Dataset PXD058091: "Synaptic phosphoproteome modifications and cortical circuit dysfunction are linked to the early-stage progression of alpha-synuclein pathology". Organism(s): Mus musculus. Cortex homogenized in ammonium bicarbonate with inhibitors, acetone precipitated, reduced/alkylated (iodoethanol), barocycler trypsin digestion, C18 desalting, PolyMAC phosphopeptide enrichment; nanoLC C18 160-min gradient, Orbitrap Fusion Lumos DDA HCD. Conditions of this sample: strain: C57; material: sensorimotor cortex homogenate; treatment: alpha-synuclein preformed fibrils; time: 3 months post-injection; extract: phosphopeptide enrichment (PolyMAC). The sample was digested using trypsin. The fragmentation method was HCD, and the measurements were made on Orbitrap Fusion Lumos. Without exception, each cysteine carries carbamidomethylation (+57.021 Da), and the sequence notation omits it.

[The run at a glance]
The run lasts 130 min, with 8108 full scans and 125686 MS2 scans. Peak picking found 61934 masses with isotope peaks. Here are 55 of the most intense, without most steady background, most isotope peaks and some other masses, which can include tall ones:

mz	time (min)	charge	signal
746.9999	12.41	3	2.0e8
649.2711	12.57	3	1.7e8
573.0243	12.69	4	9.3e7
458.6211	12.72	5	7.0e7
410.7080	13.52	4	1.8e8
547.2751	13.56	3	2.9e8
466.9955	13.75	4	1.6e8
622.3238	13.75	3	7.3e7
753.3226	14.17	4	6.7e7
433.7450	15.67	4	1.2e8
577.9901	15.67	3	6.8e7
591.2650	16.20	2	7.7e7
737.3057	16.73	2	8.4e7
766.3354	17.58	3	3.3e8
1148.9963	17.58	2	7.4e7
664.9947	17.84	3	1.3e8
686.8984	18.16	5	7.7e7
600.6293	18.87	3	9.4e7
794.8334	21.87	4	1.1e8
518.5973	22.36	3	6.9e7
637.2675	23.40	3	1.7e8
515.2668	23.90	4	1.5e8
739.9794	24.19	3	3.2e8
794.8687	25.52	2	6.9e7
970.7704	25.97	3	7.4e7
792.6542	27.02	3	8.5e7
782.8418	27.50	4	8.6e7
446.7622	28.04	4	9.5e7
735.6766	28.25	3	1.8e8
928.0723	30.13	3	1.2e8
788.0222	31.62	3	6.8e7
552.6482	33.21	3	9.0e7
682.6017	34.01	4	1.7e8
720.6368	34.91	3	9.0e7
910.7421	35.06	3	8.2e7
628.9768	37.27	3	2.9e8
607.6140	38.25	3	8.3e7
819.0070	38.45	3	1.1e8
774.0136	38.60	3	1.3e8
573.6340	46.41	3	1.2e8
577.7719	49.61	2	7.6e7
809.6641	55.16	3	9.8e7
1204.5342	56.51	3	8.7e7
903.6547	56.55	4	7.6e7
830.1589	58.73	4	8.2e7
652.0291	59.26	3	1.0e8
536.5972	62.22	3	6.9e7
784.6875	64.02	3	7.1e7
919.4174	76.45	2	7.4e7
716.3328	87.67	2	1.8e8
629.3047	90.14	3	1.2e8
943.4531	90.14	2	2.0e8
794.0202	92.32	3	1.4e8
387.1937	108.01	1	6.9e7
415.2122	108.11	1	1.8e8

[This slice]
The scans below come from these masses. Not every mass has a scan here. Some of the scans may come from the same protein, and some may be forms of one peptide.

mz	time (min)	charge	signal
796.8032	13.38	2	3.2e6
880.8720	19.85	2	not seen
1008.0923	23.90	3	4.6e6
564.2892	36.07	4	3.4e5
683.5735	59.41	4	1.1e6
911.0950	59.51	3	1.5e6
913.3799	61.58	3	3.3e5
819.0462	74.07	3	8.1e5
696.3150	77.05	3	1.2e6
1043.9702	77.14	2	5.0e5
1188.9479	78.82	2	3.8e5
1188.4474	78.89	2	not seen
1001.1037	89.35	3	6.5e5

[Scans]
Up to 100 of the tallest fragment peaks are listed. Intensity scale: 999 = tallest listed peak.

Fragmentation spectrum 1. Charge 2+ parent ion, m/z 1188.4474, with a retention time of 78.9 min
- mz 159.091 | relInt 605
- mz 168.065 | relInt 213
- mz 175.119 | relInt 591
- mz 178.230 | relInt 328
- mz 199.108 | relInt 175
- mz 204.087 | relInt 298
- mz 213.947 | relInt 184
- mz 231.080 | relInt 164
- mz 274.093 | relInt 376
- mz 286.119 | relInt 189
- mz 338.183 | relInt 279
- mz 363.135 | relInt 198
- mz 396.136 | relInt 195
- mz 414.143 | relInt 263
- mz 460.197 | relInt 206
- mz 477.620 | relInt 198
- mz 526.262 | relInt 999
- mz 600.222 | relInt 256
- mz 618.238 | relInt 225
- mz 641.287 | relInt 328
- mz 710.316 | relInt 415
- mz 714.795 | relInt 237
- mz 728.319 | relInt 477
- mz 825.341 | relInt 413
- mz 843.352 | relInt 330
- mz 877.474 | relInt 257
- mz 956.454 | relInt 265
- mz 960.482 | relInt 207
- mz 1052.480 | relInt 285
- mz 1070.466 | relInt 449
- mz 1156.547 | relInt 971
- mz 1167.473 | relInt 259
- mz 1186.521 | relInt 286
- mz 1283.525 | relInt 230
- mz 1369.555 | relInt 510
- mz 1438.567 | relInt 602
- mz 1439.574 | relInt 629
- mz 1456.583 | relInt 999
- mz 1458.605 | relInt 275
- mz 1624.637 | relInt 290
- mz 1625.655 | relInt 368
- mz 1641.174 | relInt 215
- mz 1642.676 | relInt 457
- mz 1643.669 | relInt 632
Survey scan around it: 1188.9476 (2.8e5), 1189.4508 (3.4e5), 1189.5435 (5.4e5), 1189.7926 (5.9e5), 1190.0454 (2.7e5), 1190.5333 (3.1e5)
Peak labels: 526.262 is y4+ | 1456.583 is y13-H3PO4+ | 1643.669 is y14-H3PO4+ iso1 | 159.091 is Imm-W | 175.119 is y1+ | 1369.555 is y12-H3PO4+ | 728.319 is y6+ | 1642.676 is y14-H3PO4+ | 1070.466 is y9+ | 710.316 is y6-H2O+ | 825.341 is y7-H2O+ | 843.352 is y7+ | 641.287 is y5+ | 1052.480 is y9-H2O+ | 338.183 is y2+ | 1167.473 is y10-H2O+ | 1283.525 is y11-NH3+ | 618.238 is b6-H2O+ | 460.197 is int(SWW) | 363.135 is b4+
Best hit: SGMSSWWSS[Phospho]DDNLDSDSTYR
Match confidence: tentative
Close rivals: SGMSSWWSSDDNLDS[Phospho]DSTYR, speculative
The peaks do not settle the modification site.

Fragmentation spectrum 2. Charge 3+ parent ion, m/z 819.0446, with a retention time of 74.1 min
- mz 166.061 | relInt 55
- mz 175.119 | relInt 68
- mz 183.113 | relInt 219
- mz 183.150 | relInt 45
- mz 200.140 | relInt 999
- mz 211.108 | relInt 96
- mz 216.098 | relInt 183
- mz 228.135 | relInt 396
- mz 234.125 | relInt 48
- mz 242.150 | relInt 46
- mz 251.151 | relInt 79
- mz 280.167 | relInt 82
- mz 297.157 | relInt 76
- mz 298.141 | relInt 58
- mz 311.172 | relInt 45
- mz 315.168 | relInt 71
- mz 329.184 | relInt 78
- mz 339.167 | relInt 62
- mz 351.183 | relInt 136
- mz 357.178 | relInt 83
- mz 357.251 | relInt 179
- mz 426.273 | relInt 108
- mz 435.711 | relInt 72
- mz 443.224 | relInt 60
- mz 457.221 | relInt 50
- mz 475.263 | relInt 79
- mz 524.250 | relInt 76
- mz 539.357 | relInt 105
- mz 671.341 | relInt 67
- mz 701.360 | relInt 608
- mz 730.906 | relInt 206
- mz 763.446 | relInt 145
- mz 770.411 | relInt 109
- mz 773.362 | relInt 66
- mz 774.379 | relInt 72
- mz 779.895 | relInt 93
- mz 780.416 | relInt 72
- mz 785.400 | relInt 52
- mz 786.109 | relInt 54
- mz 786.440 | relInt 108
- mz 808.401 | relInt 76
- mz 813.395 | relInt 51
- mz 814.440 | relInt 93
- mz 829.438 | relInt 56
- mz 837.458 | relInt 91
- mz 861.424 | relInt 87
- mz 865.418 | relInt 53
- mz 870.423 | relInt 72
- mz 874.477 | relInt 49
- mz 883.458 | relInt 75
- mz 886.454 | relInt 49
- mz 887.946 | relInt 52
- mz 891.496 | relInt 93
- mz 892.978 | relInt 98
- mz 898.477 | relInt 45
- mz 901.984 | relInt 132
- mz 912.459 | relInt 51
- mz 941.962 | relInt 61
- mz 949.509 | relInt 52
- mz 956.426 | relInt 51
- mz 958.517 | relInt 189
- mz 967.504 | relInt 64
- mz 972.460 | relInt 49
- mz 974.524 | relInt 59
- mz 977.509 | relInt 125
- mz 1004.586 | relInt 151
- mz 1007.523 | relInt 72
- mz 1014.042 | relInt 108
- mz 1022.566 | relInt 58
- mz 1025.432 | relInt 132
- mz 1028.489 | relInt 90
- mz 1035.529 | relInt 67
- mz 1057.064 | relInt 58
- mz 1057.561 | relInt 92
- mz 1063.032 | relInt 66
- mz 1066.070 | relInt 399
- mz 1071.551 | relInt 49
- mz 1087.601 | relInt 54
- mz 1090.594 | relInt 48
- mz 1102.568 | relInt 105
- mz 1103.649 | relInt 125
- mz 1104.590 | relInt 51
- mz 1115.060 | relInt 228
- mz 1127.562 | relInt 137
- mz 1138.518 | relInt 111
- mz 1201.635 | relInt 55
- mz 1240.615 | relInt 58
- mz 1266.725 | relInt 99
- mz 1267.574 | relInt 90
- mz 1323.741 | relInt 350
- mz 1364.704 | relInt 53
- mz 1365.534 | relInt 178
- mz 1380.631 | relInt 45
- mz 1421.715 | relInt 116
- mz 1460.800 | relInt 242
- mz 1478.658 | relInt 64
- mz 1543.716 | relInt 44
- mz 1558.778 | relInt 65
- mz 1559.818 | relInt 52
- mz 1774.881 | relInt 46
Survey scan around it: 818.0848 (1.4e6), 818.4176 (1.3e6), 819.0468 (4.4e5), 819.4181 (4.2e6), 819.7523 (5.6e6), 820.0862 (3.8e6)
Peak labels: 701.360 is y6+ | 1365.534 is b12+ | 351.183 is y6++ | 1025.432 is b10-H3PO4+ | 977.509 is y8+ | 1138.518 is b11-H3PO4+ | 814.440 is y7+ | 475.263 is y4+ | 175.119 is y1+ | 1201.635 is y10-H2O+ | 1090.594 is y9+ | 1380.631 is b13-H3PO4+ | 1543.716 is b14-H3PO4+
Best hit: [Gln->pyro-Glu]-QNS[Phospho]ATERADSIEIYIPEAQTR
Match confidence: tentative
Close rivals: [Gln->pyro-Glu]-QNSAT[Phospho]ERADSIEIYIPEAQTR, speculative; [Gln->pyro-Glu]-QNSATERADS[Phospho]IEIYIPEAQTR, speculative
The peaks do not settle the modification site.

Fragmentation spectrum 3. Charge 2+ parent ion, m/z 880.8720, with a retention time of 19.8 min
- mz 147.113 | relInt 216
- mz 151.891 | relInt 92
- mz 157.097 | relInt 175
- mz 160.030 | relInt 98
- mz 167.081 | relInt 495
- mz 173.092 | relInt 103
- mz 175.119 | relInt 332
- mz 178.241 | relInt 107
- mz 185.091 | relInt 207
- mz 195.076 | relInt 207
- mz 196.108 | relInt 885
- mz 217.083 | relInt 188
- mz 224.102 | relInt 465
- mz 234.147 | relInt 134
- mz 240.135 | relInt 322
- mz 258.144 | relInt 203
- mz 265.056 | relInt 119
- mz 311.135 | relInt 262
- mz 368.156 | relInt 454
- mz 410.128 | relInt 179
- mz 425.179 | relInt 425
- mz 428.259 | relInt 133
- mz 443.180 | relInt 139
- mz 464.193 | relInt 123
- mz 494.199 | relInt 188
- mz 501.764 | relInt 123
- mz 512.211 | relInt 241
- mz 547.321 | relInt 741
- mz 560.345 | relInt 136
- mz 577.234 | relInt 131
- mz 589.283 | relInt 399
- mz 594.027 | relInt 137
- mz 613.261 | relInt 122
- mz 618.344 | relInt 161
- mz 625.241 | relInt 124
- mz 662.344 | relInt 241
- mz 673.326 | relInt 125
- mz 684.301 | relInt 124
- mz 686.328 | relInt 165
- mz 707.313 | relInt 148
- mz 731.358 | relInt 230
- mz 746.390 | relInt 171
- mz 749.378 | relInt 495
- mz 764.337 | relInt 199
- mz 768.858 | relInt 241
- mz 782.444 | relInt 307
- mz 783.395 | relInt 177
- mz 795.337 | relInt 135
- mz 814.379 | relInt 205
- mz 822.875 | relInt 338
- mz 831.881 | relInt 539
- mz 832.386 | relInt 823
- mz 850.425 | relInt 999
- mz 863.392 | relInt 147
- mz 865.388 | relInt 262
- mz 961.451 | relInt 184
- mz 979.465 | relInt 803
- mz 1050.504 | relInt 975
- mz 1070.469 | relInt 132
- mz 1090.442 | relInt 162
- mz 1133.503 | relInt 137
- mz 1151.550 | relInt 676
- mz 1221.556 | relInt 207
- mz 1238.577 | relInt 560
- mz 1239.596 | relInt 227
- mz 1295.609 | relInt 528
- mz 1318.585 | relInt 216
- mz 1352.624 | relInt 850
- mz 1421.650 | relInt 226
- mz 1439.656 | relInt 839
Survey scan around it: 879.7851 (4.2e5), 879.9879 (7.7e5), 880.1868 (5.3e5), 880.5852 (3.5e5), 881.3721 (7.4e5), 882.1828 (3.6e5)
Peak labels: 850.425 is y8+ | 1050.504 is y10+ | 1352.624 is y14+ | 1439.656 is y15+ | 832.386 is prec-H3PO4++ iso1 | 979.465 is y9+ | 547.321 is y5+ | 1151.550 is y11+ | 1238.577 is y12+ | 831.881 is prec-H3PO4++ | 1295.609 is y13+ | 167.081 is int(PS-H2O) | 749.378 is y7+ | 224.102 is b3-H3PO4+ | 368.156 is b5-H3PO4+ | 425.179 is b6-H3PO4+ | 175.119 is y1+ | 311.135 is b4-H3PO4+ | 662.344 is y6+ | 512.211 is b7-H3PO4+ | 768.858 is y16++ | 1421.650 is y15-H2O+ | 185.091 is int(PS) | 1221.556 is y12-NH3+ | 217.083 is int(DT) | 961.451 is y9-H2O+ | 157.097 is int(PS-CO) | 428.259 is y4-H2O+ | 613.261 is b8-H3PO4+ | 265.056 is int(S[Phospho]P) | 173.092 is int(TA)
Best hit: GS[Phospho]PSGGSTAETSDTASIR
Match confidence: firm

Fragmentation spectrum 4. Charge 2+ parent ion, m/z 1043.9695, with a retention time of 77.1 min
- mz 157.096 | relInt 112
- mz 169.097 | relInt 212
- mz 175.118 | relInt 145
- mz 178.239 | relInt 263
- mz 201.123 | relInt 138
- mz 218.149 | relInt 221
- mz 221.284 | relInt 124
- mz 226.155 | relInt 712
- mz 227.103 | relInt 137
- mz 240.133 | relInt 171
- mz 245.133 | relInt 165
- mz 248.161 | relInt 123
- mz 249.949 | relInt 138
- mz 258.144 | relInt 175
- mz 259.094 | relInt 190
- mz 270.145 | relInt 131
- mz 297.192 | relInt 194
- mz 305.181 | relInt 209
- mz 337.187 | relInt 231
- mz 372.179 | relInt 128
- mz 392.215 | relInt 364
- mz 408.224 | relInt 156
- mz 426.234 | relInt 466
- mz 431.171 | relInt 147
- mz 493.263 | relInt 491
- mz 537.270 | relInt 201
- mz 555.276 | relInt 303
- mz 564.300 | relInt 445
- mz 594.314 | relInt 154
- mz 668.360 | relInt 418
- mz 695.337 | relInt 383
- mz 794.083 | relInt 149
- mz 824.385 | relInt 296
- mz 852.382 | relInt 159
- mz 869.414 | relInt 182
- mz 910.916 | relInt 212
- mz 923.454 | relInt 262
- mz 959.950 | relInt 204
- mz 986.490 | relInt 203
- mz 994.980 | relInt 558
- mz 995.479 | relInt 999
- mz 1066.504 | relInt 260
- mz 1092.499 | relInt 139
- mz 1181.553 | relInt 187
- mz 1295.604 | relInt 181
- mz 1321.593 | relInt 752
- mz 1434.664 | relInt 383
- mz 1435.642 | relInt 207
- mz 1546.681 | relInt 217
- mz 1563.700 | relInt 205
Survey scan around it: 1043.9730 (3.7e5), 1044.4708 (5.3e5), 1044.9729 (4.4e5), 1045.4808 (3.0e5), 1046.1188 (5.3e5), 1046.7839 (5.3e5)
Peak labels: 995.479 is prec-H3PO4++ iso1 | 1321.593 is y13-H3PO4+ | 226.155 is int(PK) | 994.980 is prec-H3PO4++ | 493.263 is y5+ | 426.234 is b4+ | 564.300 is y6+ | 668.360 is b6+ | 695.337 is y7+ | 1434.664 is y14-H3PO4+ | 392.215 is y4+ | 555.276 is b5+ | 824.385 is y8+ | 923.454 is b9-H3PO4+ | 1066.504 is y10+ | 218.149 is y2+ | 169.097 is b2+ | 305.181 is y3+ | 1563.700 is y15-H3PO4+ | 537.270 is b5-H2O+ | 297.192 is b3+ | 259.094 is int(EE) | 1181.553 is y11+ | 258.144 is int(KE) | 240.133 is int(KE-H2O) | 408.224 is b4-H2O+ | 201.123 is y2-NH3+ | 372.179 is int(EEL)
Best hit: APKEELAS[Phospho]DLEEMATSSAK
Match confidence: firm

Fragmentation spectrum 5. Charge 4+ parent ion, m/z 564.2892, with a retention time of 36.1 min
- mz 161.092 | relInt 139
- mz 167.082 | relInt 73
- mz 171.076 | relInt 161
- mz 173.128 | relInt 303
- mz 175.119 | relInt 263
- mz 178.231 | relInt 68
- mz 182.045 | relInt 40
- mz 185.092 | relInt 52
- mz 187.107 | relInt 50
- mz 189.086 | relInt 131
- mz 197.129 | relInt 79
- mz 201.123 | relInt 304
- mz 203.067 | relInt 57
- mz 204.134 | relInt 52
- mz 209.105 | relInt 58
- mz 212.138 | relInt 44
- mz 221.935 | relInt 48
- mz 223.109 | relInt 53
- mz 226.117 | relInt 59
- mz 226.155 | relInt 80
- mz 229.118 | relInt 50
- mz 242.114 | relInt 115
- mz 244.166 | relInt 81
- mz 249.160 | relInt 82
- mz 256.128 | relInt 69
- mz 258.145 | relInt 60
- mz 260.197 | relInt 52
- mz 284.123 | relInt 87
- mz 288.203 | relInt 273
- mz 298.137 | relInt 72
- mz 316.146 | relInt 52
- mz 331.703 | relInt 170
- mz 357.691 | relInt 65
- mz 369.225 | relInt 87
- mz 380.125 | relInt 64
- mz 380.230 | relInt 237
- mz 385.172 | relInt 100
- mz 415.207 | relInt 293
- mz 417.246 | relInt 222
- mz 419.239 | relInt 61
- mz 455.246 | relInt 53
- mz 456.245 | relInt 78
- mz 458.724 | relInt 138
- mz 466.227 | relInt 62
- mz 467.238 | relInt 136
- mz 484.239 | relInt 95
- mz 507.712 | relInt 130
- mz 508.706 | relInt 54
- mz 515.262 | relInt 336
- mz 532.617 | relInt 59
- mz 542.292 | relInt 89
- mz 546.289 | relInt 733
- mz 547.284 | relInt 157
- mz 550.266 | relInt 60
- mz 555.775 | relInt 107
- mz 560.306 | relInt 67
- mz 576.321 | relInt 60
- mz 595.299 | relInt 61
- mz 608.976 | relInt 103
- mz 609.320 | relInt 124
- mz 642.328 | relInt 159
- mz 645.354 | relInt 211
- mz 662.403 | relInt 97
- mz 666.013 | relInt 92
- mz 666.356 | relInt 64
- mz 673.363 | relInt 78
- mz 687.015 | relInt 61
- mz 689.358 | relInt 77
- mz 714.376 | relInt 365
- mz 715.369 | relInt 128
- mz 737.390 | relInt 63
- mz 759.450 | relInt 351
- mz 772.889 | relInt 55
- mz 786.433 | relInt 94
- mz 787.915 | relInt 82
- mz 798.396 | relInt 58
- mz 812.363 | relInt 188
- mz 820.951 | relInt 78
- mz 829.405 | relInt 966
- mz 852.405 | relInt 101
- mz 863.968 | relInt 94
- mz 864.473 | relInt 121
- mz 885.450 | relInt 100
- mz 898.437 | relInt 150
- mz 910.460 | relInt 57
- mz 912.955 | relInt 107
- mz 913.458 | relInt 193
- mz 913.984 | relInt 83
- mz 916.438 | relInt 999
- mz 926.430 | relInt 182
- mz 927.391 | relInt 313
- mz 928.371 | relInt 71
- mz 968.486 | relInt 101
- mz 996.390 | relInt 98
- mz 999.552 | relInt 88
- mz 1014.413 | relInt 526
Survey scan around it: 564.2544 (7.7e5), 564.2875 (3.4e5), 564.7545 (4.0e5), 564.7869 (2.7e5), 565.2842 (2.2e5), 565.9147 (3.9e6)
Peak labels: 759.450 is y7+ | 175.119 is y1+ | 380.230 is y7++ | 913.458 is y15++ iso1 | 331.703 is y6++ | 171.076 is b2-H2O+ | 161.092 is a2+ | 189.086 is b2+ | 242.114 is b3-H2O+ | 912.955 is y15++ | 608.976 is y15+++ | 662.403 is y6+ | 369.225 is y3+ | 787.915 is y13++ | 689.358 is y18+++ | 737.390 is y12++
Best hit: STAAVSYTNY[Phospho]KKTPPPVPPR
Match confidence: tentative
Close rivals: STAAVSYTNYKKT[Phospho]PPPVPPR, speculative; STAAVSYT[Phospho]NYKKTPPPVPPR, speculative
The peaks do not settle the modification site.

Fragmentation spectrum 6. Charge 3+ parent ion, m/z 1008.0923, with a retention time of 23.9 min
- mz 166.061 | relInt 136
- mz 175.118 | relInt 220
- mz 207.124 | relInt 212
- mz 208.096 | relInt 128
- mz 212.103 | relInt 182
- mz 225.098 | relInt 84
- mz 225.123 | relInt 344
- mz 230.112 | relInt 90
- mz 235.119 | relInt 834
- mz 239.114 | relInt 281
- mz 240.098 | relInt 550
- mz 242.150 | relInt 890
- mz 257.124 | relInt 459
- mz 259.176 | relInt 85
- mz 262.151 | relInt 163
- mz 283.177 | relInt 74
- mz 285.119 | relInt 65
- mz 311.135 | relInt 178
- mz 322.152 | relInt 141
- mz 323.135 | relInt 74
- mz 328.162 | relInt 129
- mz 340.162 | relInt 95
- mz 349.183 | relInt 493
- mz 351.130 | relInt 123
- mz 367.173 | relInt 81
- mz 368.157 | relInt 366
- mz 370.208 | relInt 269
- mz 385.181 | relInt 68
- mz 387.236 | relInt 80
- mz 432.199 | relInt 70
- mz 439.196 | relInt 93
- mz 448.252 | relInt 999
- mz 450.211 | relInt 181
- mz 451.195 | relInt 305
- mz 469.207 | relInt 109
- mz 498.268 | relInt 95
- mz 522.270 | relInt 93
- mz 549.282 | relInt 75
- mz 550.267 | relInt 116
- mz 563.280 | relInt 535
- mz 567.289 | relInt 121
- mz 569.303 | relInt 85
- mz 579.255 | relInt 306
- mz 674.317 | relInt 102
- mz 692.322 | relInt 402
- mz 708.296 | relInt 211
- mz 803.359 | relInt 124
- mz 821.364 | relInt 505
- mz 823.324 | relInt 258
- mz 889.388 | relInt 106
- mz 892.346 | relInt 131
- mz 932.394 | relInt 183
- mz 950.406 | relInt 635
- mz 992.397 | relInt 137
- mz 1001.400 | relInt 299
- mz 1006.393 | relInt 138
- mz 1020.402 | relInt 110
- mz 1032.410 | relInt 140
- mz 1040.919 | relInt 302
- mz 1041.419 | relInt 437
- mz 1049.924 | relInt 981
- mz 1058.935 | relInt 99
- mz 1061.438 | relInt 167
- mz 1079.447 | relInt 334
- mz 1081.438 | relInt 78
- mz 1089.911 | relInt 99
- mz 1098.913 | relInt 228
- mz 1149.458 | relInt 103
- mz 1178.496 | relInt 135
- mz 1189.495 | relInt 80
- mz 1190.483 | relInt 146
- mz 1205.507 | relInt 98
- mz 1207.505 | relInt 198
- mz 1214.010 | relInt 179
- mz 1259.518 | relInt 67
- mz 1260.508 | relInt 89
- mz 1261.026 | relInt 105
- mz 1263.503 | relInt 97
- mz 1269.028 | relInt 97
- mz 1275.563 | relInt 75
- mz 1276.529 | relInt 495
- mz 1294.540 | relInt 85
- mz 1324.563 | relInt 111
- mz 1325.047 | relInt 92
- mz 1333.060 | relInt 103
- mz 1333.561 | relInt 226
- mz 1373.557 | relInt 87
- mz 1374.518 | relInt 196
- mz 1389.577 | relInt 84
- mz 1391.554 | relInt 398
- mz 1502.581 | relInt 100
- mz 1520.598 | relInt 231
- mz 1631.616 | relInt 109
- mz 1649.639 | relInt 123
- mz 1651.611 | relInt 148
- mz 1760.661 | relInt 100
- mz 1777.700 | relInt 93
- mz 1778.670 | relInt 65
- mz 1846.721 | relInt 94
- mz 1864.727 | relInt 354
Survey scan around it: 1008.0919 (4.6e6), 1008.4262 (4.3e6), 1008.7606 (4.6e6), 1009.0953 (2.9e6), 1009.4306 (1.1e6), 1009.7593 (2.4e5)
Peak labels: 448.252 is y4+ | 1049.924 is y18-H3PO4++ | 242.150 is b2+ | 235.119 is int(PH) | 950.406 is y8+ | 563.280 is y5+ | 821.364 is y7+ | 1276.529 is y11-H3PO4+ | 349.183 is y3+ | 257.124 is int(QQ) | 692.322 is y6+ | 1391.554 is y12-H3PO4+ | 1864.727 is y16-H3PO4+ | 225.123 is b2-NH3+ | 1079.447 is y9+ | 579.255 is int(PHSQE) | 1001.400 is y17-H3PO4++ | 370.208 is b3+ | 1520.598 is y13-H3PO4+ | 1098.913 is y18++ | 175.118 is y1+ | 207.124 is int(PH-CO) | 708.296 is int(PHSQEE) | 1207.505 is y10+ | 1374.518 is y11+ | 932.394 is y8-H2O+ | 212.103 is int(AGT-H2O) | 450.211 is int(PHSQ) | 1214.010 is y22-H3PO4++ | 1061.438 is y9-H2O+ | 262.151 is y2+ | 1190.483 is y10-NH3+ | 322.152 is int(PHS) | 1178.496 is y21-H3PO4++ | 328.162 is int(QQA) | 803.359 is y7-H2O+ | 1649.639 is y14-H3PO4+ | 674.317 is y6-H2O+ | 1089.911 is y18-H2O++ | 498.268 is b4+ | 1777.700 is y15-H3PO4+ | 522.270 is b10-NH3++ | 230.112 is int(AGT) | 569.303 is b5+ | 225.098 is int(HS) | 1189.495 is y10-H2O+ | 385.181 is int(QQQ)
Best hit: IQQQAGTVPHSQEEDS[Phospho]QEEEEDVSSR
Match confidence: firm

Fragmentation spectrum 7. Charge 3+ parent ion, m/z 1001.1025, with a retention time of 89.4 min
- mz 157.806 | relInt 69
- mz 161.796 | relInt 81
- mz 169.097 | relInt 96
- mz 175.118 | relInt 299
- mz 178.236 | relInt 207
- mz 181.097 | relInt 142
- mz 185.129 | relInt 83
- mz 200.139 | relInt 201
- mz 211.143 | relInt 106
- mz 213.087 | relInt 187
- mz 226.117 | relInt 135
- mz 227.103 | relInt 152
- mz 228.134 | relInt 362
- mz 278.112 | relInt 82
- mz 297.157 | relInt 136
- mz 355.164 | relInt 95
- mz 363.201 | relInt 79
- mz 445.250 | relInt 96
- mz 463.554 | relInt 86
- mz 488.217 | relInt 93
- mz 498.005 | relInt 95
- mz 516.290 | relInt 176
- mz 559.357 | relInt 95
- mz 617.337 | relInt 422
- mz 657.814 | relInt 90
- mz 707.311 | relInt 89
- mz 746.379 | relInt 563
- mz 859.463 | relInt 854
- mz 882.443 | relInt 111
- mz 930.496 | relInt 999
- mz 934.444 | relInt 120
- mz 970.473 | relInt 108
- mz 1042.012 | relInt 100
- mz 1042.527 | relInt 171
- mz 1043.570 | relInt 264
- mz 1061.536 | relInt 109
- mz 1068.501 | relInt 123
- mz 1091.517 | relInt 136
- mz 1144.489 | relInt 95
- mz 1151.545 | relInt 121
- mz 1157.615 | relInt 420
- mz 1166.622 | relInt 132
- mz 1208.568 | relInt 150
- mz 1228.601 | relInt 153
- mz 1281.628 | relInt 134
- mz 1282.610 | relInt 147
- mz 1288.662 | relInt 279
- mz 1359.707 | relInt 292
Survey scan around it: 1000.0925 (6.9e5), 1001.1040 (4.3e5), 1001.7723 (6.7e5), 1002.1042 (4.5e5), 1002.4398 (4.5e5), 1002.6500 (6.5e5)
Peak labels: 930.496 is y9+ | 859.463 is y8+ | 746.379 is y7+ | 617.337 is y6+ | 1157.615 is y11+ | 228.134 is b3+ | 175.118 is y1+ | 1359.707 is y13+ | 1288.662 is y12+ | 1043.570 is y10+ | 200.139 is a3+ | 516.290 is y5+ | 445.250 is y4+ | 488.217 is b5-NH3+ | 185.129 is int(LA) | 278.112 is int(YN)
Best hit: GGLYNS[Phospho]MDS[Phospho]LDSNKAMNLALETAAAQR
Match confidence: speculative
Close rivals: GGLYNS[Phospho]MDSLDS[Phospho]NKAMNLALETAAAQR, speculative; GGLYNSMDS[Phospho]LDS[Phospho]NKAMNLALETAAAQR, speculative
The peaks do not settle the modification site.

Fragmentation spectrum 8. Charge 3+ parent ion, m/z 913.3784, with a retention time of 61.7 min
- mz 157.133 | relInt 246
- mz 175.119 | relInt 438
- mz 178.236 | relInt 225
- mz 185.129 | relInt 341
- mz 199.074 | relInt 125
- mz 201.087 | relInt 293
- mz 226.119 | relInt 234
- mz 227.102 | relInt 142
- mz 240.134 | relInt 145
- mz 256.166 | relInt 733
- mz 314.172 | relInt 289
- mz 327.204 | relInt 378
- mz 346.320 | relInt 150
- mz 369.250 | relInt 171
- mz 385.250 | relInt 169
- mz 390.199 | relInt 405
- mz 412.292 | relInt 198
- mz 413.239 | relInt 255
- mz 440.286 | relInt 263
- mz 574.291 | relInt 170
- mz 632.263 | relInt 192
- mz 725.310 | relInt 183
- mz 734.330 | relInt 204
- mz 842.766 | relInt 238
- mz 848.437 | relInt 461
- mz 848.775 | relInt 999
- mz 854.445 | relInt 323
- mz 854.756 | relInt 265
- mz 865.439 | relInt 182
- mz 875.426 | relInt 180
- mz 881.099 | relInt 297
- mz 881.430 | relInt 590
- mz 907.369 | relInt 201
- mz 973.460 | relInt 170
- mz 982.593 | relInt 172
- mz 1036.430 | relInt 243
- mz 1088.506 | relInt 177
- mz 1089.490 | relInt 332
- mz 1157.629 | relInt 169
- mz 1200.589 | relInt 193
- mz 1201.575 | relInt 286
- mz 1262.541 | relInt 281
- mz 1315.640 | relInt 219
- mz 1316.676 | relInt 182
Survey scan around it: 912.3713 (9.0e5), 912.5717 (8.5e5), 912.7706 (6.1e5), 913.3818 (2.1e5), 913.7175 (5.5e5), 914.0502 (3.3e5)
Peak labels: 256.166 is b3+ | 390.199 is y3+ | 327.204 is int(AALA) | 185.129 is b2+ | 440.286 is b5+ | 157.133 is a2+ | 1036.430 is y8+ | 412.292 is a5+ | 369.250 is b4+
Best hit: LAALALASSENSS[Phospho]T[Phospho]PEECEEVNEK
Match confidence: speculative
Close rivals: LAALALAS[Phospho]SENSST[Phospho]PEECEEVNEK, speculative; LAALALASSENS[Phospho]ST[Phospho]PEECEEVNEK, speculative; LAALALASS[Phospho]ENSST[Phospho]PEECEEVNEK, speculative
The peaks do not settle the modification site.

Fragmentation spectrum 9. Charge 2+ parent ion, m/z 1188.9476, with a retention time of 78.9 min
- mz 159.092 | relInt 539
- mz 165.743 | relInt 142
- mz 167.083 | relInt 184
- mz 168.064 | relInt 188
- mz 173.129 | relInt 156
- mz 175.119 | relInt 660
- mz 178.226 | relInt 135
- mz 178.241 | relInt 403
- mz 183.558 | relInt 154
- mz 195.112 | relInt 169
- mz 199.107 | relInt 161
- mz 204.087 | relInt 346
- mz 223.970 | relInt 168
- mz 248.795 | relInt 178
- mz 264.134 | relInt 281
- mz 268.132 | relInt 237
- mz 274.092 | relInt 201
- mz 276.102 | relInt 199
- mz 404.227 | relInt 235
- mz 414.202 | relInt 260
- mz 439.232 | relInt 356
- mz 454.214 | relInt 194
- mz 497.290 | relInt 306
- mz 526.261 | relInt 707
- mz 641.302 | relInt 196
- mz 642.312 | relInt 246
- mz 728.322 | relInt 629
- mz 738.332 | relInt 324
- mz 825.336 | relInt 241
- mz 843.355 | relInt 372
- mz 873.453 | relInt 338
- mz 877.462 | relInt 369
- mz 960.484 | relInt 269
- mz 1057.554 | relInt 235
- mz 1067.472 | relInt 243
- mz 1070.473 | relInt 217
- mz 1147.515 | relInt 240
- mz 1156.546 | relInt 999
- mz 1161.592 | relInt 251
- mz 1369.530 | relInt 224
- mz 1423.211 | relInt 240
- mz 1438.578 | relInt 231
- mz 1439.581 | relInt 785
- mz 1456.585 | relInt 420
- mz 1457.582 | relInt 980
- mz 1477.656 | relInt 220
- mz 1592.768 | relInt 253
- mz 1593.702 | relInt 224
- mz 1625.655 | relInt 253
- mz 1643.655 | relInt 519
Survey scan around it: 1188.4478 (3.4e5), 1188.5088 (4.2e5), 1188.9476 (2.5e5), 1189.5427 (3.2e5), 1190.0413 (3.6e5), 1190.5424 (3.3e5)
Peak labels: 1457.582 is y13-H3PO4+ iso1 | 526.261 is y4+ | 175.119 is y1+ | 728.322 is y6+ | 159.092 is Imm-W | 1456.585 is y13-H3PO4+ | 843.355 is y7+ | 439.232 is y3+ | 825.336 is y7-H2O+ | 1369.530 is y12-H3PO4+ | 1070.473 is y9+ | 276.102 is b3+
Best hit: SGMSSWWSS[Phospho]DDNLDSDSTYR isolated at M+1
Match confidence: fair
Close rivals: SGMSSWWS[Phospho]SDDNLDSDSTYR isolated at M+1, speculative
The peaks do not settle the modification site.

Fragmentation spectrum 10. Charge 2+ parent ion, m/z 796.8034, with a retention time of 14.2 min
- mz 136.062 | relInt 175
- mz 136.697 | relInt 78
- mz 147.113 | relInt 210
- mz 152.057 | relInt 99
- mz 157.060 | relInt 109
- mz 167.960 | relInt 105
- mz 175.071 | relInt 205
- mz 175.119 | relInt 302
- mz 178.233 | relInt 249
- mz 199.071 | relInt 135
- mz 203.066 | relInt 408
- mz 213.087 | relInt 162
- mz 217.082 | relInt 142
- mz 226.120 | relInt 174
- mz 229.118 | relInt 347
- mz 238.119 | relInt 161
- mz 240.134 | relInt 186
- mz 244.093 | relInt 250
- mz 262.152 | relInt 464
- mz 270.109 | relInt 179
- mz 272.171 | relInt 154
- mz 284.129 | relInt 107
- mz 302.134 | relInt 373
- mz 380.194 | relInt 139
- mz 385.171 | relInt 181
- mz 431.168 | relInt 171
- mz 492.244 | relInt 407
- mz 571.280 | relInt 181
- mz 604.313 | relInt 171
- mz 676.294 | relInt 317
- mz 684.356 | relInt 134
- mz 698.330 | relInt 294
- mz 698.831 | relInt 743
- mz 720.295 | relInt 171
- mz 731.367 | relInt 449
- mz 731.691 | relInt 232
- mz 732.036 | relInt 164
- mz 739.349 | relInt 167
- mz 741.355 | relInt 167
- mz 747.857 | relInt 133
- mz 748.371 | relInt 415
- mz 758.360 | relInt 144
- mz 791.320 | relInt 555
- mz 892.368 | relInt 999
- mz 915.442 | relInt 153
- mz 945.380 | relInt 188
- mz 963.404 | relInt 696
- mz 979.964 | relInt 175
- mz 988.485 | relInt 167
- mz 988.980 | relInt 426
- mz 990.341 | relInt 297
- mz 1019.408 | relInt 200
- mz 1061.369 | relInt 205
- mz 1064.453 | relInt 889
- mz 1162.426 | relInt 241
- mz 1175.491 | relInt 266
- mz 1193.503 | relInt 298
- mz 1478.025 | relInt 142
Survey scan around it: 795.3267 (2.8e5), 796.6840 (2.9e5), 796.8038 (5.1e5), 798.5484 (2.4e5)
Peak labels: 892.368 is y8-H3PO4+ | 1064.453 is y10-H3PO4+ | 963.404 is y9-H3PO4+ | 791.320 is y7-H3PO4+ | 262.152 is y2+ | 203.066 is b2+ | 492.244 is y4+ | 302.134 is b3+ | 229.118 is int(VE) | 676.294 is y6-H3PO4+ | 175.119 is y1+ | 990.341 is y8+ | 1162.426 is y10+ | 1061.369 is y9+ | 175.071 is a2+ | 217.082 is int(TD) | 199.071 is int(TD-H2O)
Best hit: SDVETATDS[Phospho]DTESR
Match confidence: firm

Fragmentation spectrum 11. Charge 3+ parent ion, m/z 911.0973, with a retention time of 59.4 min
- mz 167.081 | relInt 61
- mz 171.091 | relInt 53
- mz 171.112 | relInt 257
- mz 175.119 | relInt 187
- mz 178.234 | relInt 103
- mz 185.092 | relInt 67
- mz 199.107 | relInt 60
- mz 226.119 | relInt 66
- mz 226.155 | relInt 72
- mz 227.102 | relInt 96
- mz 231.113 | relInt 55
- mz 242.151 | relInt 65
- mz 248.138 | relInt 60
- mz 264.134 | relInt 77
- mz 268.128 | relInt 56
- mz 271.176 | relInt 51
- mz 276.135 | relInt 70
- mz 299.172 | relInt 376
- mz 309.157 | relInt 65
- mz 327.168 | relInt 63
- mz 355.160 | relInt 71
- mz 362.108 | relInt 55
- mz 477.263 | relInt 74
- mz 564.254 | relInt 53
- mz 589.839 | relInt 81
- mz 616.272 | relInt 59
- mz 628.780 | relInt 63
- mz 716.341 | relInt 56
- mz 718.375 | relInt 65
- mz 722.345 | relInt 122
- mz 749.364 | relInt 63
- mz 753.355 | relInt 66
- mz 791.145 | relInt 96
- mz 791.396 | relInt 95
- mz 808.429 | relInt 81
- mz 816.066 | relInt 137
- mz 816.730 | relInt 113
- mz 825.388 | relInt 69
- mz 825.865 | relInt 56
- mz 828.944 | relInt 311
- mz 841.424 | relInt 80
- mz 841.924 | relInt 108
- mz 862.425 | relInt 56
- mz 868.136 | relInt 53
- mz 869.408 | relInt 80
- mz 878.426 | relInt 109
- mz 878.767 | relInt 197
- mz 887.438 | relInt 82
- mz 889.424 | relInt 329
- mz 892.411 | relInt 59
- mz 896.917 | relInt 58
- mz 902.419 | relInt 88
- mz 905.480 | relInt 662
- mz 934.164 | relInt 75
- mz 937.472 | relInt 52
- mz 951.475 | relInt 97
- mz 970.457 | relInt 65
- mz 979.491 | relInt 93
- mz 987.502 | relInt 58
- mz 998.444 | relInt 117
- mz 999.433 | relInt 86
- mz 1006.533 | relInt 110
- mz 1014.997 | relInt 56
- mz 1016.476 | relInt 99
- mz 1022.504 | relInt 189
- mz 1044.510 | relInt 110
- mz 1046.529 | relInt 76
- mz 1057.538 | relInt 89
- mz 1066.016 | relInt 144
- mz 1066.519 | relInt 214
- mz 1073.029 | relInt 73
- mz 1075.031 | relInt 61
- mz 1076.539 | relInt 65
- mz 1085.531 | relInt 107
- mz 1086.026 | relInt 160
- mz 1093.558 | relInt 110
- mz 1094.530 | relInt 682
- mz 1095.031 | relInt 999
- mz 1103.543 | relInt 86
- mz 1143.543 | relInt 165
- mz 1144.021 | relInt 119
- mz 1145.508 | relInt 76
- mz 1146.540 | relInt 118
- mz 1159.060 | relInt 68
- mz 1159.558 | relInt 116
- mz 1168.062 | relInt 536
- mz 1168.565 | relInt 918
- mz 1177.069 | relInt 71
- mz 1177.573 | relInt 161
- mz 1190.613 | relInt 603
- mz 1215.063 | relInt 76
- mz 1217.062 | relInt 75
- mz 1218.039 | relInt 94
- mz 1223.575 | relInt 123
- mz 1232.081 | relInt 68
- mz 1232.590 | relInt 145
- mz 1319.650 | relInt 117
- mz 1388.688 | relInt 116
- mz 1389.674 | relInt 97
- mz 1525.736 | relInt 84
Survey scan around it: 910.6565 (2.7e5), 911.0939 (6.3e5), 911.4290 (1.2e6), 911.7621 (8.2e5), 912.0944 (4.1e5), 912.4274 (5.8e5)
Peak labels: 1095.031 is y20-H3PO4++ iso1 | 1168.565 is y21-H3PO4++ iso1 | 1094.530 is y20-H3PO4++ | 905.480 is y8+ | 1190.613 is y11+ | 1168.062 is y21-H3PO4++ | 299.172 is b3+ | 171.112 is b2+ | 1066.519 is y19-H3PO4++ iso1 | 878.767 is prec-H3PO4+++ iso1 | 1022.504 is y18-H3PO4++ | 175.119 is y1+ | 1232.590 is y22-H3PO4++ iso1 | 1066.016 is y19-H3PO4++ | 722.345 is b13-H3PO4++ | 1319.650 is y12+ | 1388.688 is y13-H3PO4+ | 1093.558 is y10+ | 1006.533 is y9+ | 878.426 is prec-H3PO4+++ | 841.924 is y15-H3PO4++ iso1 | 791.396 is y7-NH3+ | 1525.736 is y14-H3PO4+ | 808.429 is y7+ | 841.424 is y15-H3PO4++ | 1217.062 is y21++ | 1232.081 is y22-H3PO4++ | 242.151 is int(GAL) | 1076.539 is y10-NH3+ | 309.157 is int(PTQ-H2O) | 327.168 is int(PTQ) | 271.176 is a3+
Best hit: GLQFGSSFQRHS[Phospho]EPSTPTQYGALR
Match confidence: good

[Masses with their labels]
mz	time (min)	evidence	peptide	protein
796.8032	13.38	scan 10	SDVETATDS[Phospho]DTESR	Dlgap2
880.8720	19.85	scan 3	GS[Phospho]PSGGSTAETSDTASIR	Nhsl3
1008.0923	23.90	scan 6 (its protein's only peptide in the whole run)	IQQQAGTVPHSQEEDS[Phospho]QEEEEDVSSR	Tmem51 (rests on one peptide)
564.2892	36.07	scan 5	STAAVSYTNY[Phospho]KKTPPPVPPR (only a guess)	Dlgap2, if the peptide is right
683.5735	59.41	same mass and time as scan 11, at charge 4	GLQFGSSFQRHS[Phospho]EPSTPTQYGALR	Dlgap2
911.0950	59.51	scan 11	GLQFGSSFQRHS[Phospho]EPSTPTQYGALR	Dlgap2
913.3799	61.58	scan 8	LAALALASSENSS[Phospho]T[Phospho]PEECEEVNEK (only a guess)	Nop56, if the peptide is right
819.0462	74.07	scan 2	[Gln->pyro-Glu]-QNS[Phospho]ATERADSIEIYIPEAQTR (site uncertain)	Dlgap2
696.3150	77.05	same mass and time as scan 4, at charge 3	APKEELAS[Phospho]DLEEMATSSAK	Nop56
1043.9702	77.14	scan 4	APKEELAS[Phospho]DLEEMATSSAK	Nop56
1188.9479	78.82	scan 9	SGMSSWWSS[Phospho]DDNLDSDSTYR isolated at M+1 (site uncertain)	Dlgap2
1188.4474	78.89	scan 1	SGMSSWWSS[Phospho]DDNLDSDSTYR (site uncertain)	Dlgap2
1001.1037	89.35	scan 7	GGLYNS[Phospho]MDS[Phospho]LDSNKAMNLALETAAAQR (only a guess)	Dlgap2, if the peptide is right

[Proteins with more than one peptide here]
- Scans 1, 2, 9, 10 and 11: 4 peptides of Disks large-associated protein 2 (Dlgap2, Q8BJ42). These scans cover residues 294-313, 737-750, 800-823 and 1038-1058 of its 1059 residues. Scans 5 and 7 may belong here too.